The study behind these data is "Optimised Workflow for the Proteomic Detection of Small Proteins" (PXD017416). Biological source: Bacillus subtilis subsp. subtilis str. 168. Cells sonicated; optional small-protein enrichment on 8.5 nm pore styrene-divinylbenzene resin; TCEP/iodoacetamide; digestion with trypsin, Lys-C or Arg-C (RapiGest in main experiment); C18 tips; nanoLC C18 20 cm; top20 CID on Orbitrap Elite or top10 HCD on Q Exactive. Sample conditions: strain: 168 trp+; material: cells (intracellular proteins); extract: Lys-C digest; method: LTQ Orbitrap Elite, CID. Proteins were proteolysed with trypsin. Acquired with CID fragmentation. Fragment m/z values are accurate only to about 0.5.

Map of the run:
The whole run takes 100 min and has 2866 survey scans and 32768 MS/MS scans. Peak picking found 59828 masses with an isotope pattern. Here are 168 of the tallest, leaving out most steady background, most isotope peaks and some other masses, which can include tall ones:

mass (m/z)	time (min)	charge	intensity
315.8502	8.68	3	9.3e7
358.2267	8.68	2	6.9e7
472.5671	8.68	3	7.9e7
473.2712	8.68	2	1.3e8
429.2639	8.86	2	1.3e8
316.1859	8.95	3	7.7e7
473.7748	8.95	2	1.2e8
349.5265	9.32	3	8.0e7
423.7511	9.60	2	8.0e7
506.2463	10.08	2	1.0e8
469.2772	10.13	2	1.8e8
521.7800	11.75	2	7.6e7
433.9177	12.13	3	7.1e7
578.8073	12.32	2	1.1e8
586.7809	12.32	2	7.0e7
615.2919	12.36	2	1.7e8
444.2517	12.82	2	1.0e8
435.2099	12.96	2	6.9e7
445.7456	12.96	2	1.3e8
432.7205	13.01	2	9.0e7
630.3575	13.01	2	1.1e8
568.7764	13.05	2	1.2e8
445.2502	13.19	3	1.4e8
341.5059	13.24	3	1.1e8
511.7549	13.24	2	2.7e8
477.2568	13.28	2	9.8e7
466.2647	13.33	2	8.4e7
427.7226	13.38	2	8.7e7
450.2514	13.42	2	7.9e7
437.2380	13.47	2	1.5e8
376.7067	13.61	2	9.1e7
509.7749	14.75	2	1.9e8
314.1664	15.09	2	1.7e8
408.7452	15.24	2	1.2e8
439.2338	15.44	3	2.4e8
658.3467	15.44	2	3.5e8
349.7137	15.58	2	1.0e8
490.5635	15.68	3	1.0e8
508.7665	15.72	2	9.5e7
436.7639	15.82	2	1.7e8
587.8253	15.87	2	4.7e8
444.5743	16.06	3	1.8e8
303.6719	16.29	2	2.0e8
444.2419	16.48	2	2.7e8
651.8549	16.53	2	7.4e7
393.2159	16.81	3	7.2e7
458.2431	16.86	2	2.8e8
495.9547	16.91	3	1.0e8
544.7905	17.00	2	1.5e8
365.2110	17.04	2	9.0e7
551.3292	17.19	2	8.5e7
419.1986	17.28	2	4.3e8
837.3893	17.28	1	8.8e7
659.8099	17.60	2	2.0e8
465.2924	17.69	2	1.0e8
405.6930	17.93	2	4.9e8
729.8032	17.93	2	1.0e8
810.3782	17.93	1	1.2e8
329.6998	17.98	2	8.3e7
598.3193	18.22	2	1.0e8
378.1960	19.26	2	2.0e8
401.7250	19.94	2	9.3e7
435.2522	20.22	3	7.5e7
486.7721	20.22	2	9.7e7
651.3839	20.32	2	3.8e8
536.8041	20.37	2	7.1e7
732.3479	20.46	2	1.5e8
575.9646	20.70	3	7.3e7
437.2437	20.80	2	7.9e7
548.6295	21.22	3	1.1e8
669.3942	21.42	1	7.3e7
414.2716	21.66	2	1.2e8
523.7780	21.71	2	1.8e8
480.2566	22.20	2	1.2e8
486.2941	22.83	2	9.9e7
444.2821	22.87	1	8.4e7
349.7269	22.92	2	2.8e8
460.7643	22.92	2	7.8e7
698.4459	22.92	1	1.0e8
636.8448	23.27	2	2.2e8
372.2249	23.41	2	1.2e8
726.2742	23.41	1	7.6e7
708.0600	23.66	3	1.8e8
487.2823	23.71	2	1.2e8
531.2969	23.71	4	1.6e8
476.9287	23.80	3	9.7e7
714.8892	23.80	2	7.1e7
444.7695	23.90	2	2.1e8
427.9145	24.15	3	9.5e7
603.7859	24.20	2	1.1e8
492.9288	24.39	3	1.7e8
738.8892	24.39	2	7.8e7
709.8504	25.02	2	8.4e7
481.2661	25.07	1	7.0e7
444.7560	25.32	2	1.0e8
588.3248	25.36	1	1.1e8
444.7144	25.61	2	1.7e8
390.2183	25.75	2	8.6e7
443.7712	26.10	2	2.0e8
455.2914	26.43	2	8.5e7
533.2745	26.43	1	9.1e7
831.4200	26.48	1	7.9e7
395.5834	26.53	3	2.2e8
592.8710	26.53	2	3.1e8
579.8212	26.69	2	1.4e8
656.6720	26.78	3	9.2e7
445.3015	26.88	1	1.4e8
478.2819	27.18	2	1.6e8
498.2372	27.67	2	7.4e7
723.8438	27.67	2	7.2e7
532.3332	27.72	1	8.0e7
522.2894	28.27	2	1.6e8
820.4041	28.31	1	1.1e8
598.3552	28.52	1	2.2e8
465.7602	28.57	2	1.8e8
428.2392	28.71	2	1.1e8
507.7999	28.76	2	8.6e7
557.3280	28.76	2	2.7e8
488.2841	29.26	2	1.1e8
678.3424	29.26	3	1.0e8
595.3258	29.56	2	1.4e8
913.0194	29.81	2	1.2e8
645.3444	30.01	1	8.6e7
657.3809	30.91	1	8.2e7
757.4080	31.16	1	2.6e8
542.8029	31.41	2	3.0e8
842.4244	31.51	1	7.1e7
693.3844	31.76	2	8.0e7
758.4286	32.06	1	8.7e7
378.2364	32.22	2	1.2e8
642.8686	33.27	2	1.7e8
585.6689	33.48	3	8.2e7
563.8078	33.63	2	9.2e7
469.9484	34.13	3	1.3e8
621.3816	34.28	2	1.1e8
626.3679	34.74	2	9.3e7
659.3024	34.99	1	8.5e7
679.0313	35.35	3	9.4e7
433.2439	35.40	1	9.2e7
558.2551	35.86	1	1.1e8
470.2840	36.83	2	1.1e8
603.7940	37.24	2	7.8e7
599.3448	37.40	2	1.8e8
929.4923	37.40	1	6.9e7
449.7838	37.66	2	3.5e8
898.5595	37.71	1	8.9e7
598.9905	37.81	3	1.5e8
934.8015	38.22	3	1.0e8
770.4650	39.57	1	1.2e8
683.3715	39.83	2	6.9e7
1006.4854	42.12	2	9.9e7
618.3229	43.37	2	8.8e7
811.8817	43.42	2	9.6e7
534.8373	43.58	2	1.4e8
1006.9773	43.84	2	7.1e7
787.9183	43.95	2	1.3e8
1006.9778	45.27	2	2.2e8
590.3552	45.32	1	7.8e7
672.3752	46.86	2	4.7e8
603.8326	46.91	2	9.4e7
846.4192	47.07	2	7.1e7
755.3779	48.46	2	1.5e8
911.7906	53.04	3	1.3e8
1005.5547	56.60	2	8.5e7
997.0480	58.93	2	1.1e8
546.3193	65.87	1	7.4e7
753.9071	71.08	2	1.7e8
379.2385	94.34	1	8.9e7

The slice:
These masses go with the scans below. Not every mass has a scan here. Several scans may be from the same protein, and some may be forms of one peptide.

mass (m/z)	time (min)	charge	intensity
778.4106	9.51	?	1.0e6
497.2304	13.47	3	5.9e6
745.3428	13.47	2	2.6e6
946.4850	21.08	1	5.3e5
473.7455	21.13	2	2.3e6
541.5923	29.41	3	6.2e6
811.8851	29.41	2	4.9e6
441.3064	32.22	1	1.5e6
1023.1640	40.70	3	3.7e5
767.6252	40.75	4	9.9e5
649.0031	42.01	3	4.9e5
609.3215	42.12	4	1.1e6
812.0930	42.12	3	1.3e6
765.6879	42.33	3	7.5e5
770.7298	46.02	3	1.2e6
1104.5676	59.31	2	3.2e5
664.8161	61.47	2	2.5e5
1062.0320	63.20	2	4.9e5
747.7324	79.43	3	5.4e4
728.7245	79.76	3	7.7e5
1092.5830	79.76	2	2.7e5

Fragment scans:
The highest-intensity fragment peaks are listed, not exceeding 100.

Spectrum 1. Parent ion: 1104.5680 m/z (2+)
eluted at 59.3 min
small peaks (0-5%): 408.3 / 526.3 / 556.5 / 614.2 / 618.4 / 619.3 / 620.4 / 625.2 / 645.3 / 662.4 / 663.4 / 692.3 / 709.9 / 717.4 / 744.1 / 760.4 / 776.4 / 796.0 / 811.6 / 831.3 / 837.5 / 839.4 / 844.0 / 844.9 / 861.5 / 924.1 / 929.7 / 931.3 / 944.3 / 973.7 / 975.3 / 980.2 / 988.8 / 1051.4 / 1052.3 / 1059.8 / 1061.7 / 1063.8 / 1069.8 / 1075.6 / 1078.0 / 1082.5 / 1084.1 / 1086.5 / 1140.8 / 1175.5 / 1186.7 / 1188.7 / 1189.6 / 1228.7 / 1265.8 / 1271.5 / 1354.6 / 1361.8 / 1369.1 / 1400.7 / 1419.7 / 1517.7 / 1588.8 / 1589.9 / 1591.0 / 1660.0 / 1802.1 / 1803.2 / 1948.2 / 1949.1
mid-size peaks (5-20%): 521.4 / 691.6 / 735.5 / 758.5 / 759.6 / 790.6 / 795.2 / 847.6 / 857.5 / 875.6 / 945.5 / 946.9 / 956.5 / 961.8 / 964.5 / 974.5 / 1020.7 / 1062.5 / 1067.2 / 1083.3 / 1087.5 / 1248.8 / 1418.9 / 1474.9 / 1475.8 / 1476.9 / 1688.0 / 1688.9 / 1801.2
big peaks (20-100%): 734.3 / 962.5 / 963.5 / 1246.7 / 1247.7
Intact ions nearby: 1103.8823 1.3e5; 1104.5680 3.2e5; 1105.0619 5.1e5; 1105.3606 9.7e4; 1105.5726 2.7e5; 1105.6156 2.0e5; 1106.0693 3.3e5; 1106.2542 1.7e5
Fragment assignments: y4 at 408.3; y5 at 521.4; y7 at 691.6; y8 at 790.6; y10 at 1020.7; y12 at 1246.7; y13 at 1361.8; y14 at 1474.9; b6 at 734.3; b7 at 847.6; b8 at 962.5; b10 at 1188.7; b12 at 1418.9; b13^2 at 759.6; b14 at 1588.8; b15 at 1688.0; b16 at 1801.2; b17 at 1948.2; b17^2 at 974.5; y12-H2O at 1228.7; b6-NH3 at 717.4; b8-NH3 at 945.5; b12-H2O at 1400.7; b6+i at 735.5; b8+i at 963.5; b10+i at 1189.6; y12+i at 1247.7; b12+i at 1419.7; y14+i at 1475.8; b15+i at 1688.9; b16+i at 1802.1; b17+i at 1949.1
Interpretation: REYGIDLDPETEVAVLFGGK
Confidence in the match: secure, 99%

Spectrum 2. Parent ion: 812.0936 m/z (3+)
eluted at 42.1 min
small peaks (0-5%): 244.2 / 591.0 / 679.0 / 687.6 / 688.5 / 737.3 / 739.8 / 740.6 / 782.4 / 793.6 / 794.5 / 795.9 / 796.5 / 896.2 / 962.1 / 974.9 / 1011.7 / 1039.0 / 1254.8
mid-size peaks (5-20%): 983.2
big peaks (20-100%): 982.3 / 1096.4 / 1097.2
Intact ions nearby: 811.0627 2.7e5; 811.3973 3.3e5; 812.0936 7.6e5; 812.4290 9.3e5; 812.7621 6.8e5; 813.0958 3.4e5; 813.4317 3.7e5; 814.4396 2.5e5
Fragment assignments: y2 at 244.2; b6 at 782.4; b9^2 at 591.0; b13^2 at 795.9; b17^2 at 982.3; b19^2 at 1096.4; y14-H2O^2 at 739.8
Interpretation: ARVYYERIEPIAESLGDLDPK
Confidence in the match: probable, 90%

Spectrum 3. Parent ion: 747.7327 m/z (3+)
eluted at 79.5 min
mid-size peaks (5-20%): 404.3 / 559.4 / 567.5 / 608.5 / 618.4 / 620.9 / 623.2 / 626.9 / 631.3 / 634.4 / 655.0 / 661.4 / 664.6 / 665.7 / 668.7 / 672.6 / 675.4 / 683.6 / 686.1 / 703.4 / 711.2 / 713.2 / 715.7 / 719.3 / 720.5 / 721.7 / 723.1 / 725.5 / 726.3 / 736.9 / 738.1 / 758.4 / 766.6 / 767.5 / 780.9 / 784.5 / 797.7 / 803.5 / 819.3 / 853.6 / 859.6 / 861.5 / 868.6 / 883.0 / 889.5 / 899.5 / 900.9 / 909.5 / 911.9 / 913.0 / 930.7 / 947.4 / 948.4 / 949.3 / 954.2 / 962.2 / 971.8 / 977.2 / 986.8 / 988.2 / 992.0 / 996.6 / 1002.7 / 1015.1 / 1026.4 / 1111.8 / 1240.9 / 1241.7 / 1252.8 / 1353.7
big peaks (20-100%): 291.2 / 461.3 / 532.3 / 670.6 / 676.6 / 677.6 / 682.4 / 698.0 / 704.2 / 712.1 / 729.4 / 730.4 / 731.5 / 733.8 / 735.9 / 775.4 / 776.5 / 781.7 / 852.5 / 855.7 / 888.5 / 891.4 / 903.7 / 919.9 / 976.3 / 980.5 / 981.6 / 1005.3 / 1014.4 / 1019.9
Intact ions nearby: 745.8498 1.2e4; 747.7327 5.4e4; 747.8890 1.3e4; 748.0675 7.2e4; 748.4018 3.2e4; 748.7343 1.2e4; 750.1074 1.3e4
Fragment assignments: none made
Interpretation: unidentified

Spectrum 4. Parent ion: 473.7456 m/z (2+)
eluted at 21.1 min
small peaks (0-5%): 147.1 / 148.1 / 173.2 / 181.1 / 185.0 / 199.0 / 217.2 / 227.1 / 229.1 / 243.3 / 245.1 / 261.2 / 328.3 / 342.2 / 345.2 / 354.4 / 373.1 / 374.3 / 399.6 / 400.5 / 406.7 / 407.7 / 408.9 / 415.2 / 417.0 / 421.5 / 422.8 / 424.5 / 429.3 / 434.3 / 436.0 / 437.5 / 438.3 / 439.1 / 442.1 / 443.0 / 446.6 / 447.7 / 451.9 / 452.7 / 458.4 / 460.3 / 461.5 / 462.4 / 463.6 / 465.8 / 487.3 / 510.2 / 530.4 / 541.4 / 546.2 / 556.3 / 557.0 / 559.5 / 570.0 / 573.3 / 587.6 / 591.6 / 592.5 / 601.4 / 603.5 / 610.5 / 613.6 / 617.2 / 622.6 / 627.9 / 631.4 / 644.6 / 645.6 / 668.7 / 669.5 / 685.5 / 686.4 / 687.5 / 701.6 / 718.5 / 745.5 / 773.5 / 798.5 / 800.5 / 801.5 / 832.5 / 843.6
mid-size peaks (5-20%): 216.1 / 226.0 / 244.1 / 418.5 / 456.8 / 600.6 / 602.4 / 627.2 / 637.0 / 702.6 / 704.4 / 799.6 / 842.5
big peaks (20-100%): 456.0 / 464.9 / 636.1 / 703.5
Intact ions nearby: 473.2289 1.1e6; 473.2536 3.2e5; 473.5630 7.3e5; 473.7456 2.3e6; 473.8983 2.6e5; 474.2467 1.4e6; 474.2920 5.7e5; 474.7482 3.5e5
Fragment assignments: y2 at 261.2; y3 at 374.3; y4 at 487.3; y5 at 602.4; y6 at 703.5; b2 at 244.1; b3 at 345.2; b5 at 573.3; b7 at 800.5; y2-H2O at 243.3; y6-H2O at 685.5; b2-H2O at 226.0; a2 at 216.1; parent-H2O^2 at 464.9; y5+i at 603.5; y6+i at 704.4; b7+i at 801.5
Interpretation: NETDLLNK
Confidence in the match: secure, 99%

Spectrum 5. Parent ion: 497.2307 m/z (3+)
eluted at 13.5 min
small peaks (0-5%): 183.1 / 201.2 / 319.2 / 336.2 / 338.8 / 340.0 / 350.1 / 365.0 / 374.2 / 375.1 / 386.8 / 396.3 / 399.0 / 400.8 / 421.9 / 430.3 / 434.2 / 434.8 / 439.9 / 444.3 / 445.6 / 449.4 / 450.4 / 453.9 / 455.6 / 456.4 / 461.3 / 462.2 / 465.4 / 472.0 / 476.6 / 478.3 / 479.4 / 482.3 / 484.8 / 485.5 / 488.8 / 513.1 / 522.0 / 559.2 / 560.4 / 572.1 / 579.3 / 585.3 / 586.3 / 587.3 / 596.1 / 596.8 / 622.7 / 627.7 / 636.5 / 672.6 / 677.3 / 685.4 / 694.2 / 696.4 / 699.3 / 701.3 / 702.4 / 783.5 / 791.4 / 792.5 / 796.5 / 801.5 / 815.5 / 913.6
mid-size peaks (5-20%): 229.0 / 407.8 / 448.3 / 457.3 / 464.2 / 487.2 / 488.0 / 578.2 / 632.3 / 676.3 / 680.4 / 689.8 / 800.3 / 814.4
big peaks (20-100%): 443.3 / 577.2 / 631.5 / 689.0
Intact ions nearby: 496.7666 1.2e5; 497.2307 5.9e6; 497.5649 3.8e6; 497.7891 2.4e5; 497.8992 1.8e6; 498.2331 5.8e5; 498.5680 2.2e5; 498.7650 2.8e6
Fragment assignments: y3 at 319.2; y4 at 448.3; y5 at 577.2; y6 at 676.3; y6^2 at 338.8; y7 at 791.4; y11^2 at 631.5; y12^2 at 689.0; b6 at 699.3; b7 at 814.4; b7^2 at 407.8; b8 at 913.6; b8^2 at 457.3; b9^2 at 522.0; b10^2 at 586.3; y5-H2O at 559.2; a2 at 201.2; y4+i at 449.4; y5-H2O+i at 560.4; y5+i at 578.2; y6+i at 677.3; y7+i at 792.5; b7+i at 815.5
Interpretation: IDARENDVEEGDK
Confidence in the match: secure, 99%

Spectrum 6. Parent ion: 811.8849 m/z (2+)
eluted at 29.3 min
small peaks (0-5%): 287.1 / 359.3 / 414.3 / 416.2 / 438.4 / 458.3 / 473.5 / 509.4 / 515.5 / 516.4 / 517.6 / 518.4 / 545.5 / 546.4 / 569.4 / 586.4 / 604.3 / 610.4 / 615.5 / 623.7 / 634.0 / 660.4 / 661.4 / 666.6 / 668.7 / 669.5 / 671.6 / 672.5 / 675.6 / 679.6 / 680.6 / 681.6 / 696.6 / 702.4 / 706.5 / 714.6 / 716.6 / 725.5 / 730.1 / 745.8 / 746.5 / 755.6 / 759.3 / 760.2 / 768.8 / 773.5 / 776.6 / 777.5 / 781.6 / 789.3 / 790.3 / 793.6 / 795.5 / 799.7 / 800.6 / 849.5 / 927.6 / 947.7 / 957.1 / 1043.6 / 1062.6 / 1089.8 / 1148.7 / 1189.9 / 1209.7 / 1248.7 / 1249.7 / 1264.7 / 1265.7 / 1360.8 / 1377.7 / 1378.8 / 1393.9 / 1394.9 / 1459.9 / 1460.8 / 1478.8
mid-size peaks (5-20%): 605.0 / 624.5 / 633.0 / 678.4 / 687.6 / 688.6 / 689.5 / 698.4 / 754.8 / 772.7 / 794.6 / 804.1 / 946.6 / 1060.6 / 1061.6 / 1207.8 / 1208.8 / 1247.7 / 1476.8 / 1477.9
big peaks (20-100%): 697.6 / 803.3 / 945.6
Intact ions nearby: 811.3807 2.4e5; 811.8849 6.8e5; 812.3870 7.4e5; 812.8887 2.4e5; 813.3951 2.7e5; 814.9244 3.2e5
Fragment assignments: y3 at 359.3; y4 at 515.5; y6 at 687.6; y8 at 945.6; y8^2 at 473.5; y9 at 1060.6; y10 at 1207.8; y12^2 at 697.6; b4 at 416.2; b6 at 678.4; b11 at 1264.7; b11^2 at 633.0; b12 at 1377.7; b13 at 1476.8; y8-H2O at 927.6; y9-NH3 at 1043.6; y12-H2O^2 at 688.6; b7-H2O at 789.3; b7-NH3 at 790.3; b11-NH3 at 1247.7; parent-H2O^2 at 803.3; y8+i at 946.6; y9+i at 1061.6; y10+i at 1208.8; b11-NH3+i at 1248.7; b11+i at 1265.7; b12+i at 1378.8; b13+i at 1477.9
Interpretation: NDGEFDEETARLVK
Confidence in the match: secure, 99%

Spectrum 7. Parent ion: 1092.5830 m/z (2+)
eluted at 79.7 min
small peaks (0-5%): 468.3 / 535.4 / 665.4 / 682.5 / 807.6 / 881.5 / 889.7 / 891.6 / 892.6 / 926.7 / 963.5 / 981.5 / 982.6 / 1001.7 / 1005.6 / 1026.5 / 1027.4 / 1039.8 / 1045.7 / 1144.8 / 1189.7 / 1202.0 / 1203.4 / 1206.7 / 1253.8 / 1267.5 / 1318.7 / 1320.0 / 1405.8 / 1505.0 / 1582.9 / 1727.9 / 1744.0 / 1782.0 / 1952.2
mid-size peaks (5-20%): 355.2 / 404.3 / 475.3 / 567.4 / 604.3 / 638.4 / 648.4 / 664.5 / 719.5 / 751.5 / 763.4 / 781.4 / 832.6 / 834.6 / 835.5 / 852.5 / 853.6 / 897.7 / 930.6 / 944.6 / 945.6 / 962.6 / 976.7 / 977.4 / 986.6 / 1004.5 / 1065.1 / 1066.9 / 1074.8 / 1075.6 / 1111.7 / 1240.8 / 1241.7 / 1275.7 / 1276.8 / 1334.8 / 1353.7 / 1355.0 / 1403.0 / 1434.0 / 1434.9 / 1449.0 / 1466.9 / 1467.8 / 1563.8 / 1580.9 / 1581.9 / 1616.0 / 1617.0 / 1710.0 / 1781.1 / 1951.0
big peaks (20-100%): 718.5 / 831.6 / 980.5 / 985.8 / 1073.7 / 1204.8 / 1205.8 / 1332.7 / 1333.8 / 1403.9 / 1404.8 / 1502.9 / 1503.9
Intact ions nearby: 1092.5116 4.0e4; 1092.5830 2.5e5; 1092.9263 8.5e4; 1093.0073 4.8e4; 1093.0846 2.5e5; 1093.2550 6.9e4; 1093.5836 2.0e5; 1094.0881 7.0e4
Fragment assignments: y4 at 404.3; y5 at 475.3; y6 at 604.3; y7 at 718.5; y8 at 831.6; y9 at 944.6; y10 at 1073.7; y11 at 1204.8; y12 at 1275.7; y12^2 at 638.4; y13 at 1332.7; y14 at 1403.9; y15 at 1502.9; y16 at 1616.0; y17 at 1744.0; y19^2 at 985.8; b6 at 682.5; b7 at 781.4; b8 at 852.5; b10 at 980.5; b11 at 1111.7; b12 at 1240.8; b13 at 1353.7; b14 at 1466.9; b15 at 1580.9; b16 at 1710.0; b17 at 1781.1; b19 at 1951.0; y9-H2O at 926.7; y19-H2O^2 at 976.7; b6-H2O at 664.5; b7-H2O at 763.4; b8-H2O at 834.6; b9-H2O at 891.6; b10-H2O at 962.6; b14-H2O at 1449.0; b15-NH3 at 1563.8; a9 at 881.5; y7+i at 719.5; y8+i at 832.6; b8+i at 853.6; y9+i at 945.6; b10+i at 981.5; y10+i at 1074.8; y11+i at 1205.8; b12+i at 1241.7; y12+i at 1276.8; y13+i at 1333.8; y14+i at 1404.8; b14+i at 1467.8; y15+i at 1503.9; b15+i at 1581.9; y16+i at 1617.0; b17+i at 1782.0
Interpretation: LTPEQIVAGAMELLNEAGISK
Confidence in the match: secure, 99%

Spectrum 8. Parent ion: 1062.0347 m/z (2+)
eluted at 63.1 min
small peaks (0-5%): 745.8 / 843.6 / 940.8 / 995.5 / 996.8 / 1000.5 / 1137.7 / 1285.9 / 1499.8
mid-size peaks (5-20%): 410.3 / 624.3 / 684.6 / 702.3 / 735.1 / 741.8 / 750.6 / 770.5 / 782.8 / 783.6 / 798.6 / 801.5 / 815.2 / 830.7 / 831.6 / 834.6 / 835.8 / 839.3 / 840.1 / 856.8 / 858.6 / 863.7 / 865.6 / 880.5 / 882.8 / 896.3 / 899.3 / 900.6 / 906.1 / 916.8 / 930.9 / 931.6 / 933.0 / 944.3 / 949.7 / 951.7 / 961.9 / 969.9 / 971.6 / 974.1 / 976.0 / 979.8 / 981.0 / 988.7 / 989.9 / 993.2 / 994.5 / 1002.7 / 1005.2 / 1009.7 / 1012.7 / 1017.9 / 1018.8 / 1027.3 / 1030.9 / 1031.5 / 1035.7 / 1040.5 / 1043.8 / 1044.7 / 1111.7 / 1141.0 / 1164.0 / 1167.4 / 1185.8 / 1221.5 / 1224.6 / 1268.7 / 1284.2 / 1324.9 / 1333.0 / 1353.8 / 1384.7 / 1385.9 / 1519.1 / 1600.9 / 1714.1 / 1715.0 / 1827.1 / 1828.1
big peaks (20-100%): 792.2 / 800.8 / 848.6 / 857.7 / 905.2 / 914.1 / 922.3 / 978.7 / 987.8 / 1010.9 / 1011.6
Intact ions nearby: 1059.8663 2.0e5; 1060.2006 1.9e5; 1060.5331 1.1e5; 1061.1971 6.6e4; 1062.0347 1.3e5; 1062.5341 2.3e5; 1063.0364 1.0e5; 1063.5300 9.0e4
Fragment assignments: y3 at 410.3; y9 at 1111.7; y10 at 1224.6; y11 at 1353.8; y17^2 at 1011.6; b7 at 770.5; b8 at 899.3; b12 at 1384.7; b13 at 1499.8; b13^2 at 750.6; b14 at 1600.9; b14^2 at 800.8; b15 at 1714.1; b15^2 at 857.7; b16 at 1827.1; b16^2 at 914.1; b17^2 at 987.8; b9-H2O at 994.5; b15-H2O^2 at 848.6; b16-H2O^2 at 905.2; b17-H2O^2 at 978.7; b12+i at 1385.9; b15+i at 1715.0
Interpretation: TINEAIQELKDEDTLLFM
Confidence in the match: secure, 99%

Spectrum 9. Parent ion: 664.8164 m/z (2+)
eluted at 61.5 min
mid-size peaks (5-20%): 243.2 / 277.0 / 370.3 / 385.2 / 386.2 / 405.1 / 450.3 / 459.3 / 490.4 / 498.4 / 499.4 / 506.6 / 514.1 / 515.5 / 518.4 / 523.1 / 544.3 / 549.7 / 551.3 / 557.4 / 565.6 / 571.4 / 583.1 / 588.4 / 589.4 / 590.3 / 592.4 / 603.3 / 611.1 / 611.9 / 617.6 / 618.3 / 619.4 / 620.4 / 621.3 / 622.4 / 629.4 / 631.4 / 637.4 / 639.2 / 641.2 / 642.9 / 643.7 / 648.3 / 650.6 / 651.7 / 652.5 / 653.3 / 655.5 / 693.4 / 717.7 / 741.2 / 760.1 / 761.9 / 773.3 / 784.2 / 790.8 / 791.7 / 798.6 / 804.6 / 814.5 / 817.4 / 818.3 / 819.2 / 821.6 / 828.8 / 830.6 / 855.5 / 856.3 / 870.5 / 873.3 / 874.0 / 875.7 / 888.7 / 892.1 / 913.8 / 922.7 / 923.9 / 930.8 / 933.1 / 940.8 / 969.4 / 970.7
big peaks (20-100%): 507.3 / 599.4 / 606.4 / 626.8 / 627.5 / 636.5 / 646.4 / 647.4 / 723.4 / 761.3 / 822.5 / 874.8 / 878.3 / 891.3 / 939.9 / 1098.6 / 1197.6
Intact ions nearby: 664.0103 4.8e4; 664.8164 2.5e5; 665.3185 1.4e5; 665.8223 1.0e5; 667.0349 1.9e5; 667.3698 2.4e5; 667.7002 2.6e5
Fragment assignments: y4 at 507.3; y5 at 636.5; y6 at 723.4; y7 at 870.5; b4 at 459.3; b5 at 606.4; b6 at 693.4; b7 at 822.5; b8 at 969.4; b9 at 1098.6; b10 at 1197.6; b5-H2O at 588.4; b7-H2O at 804.6; y5+i at 637.4
Interpretation: LDTEFSEFEVL
Confidence in the match: secure, 99%

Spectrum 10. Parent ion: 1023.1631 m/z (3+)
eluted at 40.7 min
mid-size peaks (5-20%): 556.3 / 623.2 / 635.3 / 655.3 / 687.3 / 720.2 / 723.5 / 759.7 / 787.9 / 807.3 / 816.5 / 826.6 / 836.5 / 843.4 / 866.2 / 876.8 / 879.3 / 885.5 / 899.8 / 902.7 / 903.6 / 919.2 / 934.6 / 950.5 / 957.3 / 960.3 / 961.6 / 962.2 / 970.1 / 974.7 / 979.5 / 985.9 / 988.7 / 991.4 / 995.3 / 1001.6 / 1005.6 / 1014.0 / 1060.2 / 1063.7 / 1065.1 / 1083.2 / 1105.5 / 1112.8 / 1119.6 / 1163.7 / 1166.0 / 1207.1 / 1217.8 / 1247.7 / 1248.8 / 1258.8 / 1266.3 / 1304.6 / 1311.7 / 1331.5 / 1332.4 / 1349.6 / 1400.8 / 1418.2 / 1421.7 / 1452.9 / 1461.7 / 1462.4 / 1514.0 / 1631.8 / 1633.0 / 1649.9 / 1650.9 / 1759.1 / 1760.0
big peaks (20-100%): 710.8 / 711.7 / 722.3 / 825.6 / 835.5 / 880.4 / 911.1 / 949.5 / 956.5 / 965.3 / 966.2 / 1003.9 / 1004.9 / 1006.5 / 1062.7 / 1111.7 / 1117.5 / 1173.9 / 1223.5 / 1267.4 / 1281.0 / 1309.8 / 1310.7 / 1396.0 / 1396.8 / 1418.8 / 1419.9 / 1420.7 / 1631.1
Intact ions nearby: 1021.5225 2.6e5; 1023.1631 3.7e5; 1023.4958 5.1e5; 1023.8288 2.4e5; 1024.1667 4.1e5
Fragment assignments: y5 at 635.3; y7 at 885.5; y9 at 1111.7; y9^2 at 556.3; y11 at 1309.8; y14 at 1649.9; y14^2 at 825.6; y16^2 at 911.1; y18^2 at 1003.9; y19^2 at 1060.2; y20^2 at 1117.5; y21^2 at 1173.9; y22^2 at 1223.5; y23^2 at 1281.0; y24^2 at 1349.6; b8 at 835.5; b9 at 949.5; b10 at 1062.7; b12 at 1247.7; b14 at 1418.8; b25^2 at 1331.5; b26^2 at 1396.0; b27^3 at 974.7; b14-H2O at 1400.8; b21-H2O^2 at 1083.2; b8+i at 836.5; b9+i at 950.5; b10+i at 1063.7; y9+i at 1112.8; y11+i at 1310.7; b14+i at 1419.9; y14+i at 1650.9
Interpretation: LAEGHDVINLGQGNPDQPTPEHIVEEMK
Confidence in the match: secure, 99%

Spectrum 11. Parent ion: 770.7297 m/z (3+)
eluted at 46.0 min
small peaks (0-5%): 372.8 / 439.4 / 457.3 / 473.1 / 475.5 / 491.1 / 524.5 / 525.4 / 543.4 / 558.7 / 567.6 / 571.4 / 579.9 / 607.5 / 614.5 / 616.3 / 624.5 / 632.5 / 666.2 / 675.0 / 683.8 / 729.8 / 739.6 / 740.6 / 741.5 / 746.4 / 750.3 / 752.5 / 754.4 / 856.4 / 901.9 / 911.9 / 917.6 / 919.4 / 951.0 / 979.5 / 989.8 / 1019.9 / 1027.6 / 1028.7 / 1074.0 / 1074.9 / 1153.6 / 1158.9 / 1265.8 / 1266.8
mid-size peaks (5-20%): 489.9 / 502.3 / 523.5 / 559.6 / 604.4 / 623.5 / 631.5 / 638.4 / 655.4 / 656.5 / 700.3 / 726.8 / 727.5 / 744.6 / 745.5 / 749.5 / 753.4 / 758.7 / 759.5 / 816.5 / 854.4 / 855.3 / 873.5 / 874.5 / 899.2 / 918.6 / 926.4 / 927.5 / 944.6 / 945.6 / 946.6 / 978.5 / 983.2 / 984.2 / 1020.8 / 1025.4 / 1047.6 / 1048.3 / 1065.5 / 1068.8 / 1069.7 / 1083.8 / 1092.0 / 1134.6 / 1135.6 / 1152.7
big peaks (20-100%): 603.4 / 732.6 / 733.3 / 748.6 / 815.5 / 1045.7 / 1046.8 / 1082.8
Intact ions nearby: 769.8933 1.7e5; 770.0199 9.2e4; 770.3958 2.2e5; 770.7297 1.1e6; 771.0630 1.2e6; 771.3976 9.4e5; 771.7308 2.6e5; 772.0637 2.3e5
Fragment assignments: y5 at 631.5; y6 at 744.6; y7 at 873.5; y8 at 944.6; y9 at 1045.7; y9^2 at 523.5; y10^2 at 579.9; y11^2 at 623.5; y13^2 at 748.6; y19^3 at 732.6; b5 at 603.4; b7 at 815.5; b8 at 978.5; b8^2 at 489.9; b9 at 1065.5; b10 at 1152.7; b11 at 1265.8; b16^2 at 918.6; b17^2 at 983.2; b19^2 at 1082.8; y4-H2O at 457.3; y8-NH3 at 927.5; y9-H2O at 1027.6; b10-H2O at 1134.6; b5+i at 604.4; y5+i at 632.5; y6+i at 745.5; b7+i at 816.5; y7+i at 874.5; y8+i at 945.6; b8+i at 979.5; b10-H2O+i at 1135.6; b10+i at 1153.6; b11+i at 1266.8
Interpretation: DRAFLPDYSSITAEIREQAK
Confidence in the match: secure, 99%

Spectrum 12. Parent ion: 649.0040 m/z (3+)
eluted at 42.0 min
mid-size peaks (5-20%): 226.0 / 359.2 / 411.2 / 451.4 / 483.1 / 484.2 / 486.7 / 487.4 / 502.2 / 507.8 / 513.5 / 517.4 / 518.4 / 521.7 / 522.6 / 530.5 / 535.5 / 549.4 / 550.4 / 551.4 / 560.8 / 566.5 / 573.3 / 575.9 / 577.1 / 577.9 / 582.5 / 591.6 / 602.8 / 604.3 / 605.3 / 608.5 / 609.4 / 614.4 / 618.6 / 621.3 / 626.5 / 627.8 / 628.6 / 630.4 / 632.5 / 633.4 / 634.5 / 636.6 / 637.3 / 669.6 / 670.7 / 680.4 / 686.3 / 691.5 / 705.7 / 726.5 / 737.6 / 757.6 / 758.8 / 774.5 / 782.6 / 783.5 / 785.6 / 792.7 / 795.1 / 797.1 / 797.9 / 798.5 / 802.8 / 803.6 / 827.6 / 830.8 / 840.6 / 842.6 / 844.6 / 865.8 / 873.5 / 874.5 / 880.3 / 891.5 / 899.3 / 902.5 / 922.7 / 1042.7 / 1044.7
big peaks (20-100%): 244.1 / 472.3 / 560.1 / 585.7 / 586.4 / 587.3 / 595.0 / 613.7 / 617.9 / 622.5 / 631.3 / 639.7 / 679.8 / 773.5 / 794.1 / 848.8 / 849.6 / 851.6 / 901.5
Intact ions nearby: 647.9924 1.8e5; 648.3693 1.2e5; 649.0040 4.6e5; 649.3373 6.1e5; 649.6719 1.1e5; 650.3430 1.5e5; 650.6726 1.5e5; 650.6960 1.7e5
Against scan 2, the neutral mass is about 489.27 Da lighter. Recurring here: scan 2's y2. Shifted by that mass, divided by the ion's charge: scan 2's b13^2 to 551.4 (b9^2 here), b17^2 to 737.6 (b13^2 here), b19^2 to 851.6 (b15^2 here).
Fragment assignments: y2 at 244.1; y3 at 359.2; y4 at 472.3; y7 at 757.6; y10 at 1044.7; y12^2 at 627.8; b5 at 691.5; b7 at 901.5; b7^2 at 451.4; b9^2 at 551.4; b12^2 at 679.8; b13^2 at 737.6; b14^2 at 794.1; b15^2 at 851.6; y6-H2O at 626.5; b10^2 or y16^3 at 595.0; b7+i at 902.5
Interpretation: YERIEPIAESLGDLDPK
Confidence in the match: secure, 99%

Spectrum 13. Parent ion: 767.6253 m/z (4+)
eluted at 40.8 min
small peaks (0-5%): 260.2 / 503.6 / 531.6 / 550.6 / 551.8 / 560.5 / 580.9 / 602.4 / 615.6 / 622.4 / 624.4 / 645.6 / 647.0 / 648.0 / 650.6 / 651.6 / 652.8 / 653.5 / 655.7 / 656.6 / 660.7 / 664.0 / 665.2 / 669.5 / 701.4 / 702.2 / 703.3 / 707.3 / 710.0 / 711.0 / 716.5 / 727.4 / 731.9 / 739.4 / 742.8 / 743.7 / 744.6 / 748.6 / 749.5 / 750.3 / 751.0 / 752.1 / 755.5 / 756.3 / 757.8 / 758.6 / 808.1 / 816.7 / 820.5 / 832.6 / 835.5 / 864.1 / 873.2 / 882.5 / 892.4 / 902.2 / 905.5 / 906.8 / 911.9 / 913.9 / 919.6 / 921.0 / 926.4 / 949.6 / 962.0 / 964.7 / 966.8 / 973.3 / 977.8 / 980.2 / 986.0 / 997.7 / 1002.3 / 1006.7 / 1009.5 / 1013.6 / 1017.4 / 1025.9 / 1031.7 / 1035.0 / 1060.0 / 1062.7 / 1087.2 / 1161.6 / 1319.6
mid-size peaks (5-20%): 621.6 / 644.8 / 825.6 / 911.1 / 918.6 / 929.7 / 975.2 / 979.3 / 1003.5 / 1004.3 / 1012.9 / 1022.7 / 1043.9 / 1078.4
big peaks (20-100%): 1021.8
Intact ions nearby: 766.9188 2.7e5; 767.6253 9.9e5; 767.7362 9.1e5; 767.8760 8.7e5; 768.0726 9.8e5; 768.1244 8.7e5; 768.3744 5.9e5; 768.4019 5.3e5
Same neutral mass as scan 10, at another charge and at about the same time. Recurring here: that scan's b8, b9, y14^2, y16^2, y18^2 and y19^2.
Fragment assignments: y14^2 at 825.6; y15^2 at 882.5; y16^2 at 911.1; y17^2 at 975.2; y18^2 at 1003.5; y19^2 at 1060.0; b8 at 835.5; b9 at 949.6; b14^2 at 710.0
Interpretation: LAEGHDVINLGQGNPDQPTPEHIVEEMK
Confidence in the match: probable, 90%

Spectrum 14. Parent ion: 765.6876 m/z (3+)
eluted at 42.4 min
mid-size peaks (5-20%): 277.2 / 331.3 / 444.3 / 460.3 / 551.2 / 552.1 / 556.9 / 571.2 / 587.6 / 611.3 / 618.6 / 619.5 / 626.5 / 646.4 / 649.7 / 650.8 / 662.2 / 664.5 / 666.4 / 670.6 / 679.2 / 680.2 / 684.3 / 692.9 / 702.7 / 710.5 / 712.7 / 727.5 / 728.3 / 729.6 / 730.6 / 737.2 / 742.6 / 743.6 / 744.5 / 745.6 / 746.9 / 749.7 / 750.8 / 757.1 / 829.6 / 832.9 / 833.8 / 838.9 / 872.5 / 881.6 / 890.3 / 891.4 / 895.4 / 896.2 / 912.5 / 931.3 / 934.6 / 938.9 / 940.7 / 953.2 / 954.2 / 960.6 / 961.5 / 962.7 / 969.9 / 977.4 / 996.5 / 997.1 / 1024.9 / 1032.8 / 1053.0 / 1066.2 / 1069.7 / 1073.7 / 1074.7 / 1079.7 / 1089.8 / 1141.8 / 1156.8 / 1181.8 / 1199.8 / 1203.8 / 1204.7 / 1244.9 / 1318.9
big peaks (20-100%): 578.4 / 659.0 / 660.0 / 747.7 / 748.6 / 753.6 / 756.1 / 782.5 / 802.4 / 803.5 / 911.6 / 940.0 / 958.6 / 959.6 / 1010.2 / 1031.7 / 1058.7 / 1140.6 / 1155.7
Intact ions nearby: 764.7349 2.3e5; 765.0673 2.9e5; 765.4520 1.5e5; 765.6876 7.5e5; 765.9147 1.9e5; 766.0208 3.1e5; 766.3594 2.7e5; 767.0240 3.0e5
Fragment assignments: y6 at 782.5; y7 at 911.6; y8 at 1058.7; y9 at 1155.7; y9^2 at 578.4; y10 at 1318.9; y15^2 at 953.2; y16^2 at 1010.2; y17^2 at 1074.7; b2 at 277.2; b9 at 1140.6; b9^2 at 571.2; b11^2 at 692.9; b8-H2O at 959.6; y13^2 or b13^2 at 838.9; y7+i at 912.5; b9+i at 1141.8; y9+i at 1156.8
Interpretation: FENDIRSDYPFEYTEIEK
Confidence in the match: secure, 99%

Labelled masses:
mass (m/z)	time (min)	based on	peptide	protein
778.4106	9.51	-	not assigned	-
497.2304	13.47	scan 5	IDARENDVEEGDK	efeM
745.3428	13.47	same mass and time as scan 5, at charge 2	IDARENDVEEGDK	efeM
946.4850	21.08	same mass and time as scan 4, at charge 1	NETDLLNK	immR
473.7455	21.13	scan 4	NETDLLNK	immR
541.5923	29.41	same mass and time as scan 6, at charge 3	NDGEFDEETARLVK	immR
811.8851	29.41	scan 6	NDGEFDEETARLVK	immR
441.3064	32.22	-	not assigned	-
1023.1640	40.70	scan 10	LAEGHDVINLGQGNPDQPTPEHIVEEMK	mtnE
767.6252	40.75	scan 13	LAEGHDVINLGQGNPDQPTPEHIVEEMK	mtnE
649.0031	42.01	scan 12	YERIEPIAESLGDLDPK	efeM
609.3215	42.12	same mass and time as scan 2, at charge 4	ARVYYERIEPIAESLGDLDPK	efeM
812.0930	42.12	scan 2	ARVYYERIEPIAESLGDLDPK	efeM
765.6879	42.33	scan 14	FENDIRSDYPFEYTEIEK	efeM
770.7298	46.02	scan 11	DRAFLPDYSSITAEIREQAK	mtnE
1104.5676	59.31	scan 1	REYGIDLDPETEVAVLFGGK	mtnE
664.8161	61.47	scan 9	LDTEFSEFEVL	efeM
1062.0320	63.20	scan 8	TINEAIQELKDEDTLLFM	immR
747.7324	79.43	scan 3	not assigned	-
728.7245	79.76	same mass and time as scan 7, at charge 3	LTPEQIVAGAMELLNEAGISK	efeM
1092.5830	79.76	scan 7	LTPEQIVAGAMELLNEAGISK	efeM

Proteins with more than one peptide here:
- Scans 1, 10, 11 and 13: 3 peptides of L-glutamine--4-(methylsulfanyl)-2-oxobutanoate aminotransferase (mtnE, O31665). These scans cover residues 28-55, 85-104 and 150-169 of its 398 residues.
- Scans 2, 5, 7, 9, 12 and 14: 6 peptides of Iron uptake system component EfeM (efeM, P39596). These scans cover residues 83-100, 191-224, 267-287 and 332-342 of its 385 residues.
- Scans 4, 6 and 8: 3 peptides of HTH-type transcriptional regulator ImmR (immR, P96631). These scans cover residues 71-110 of its 127 residues.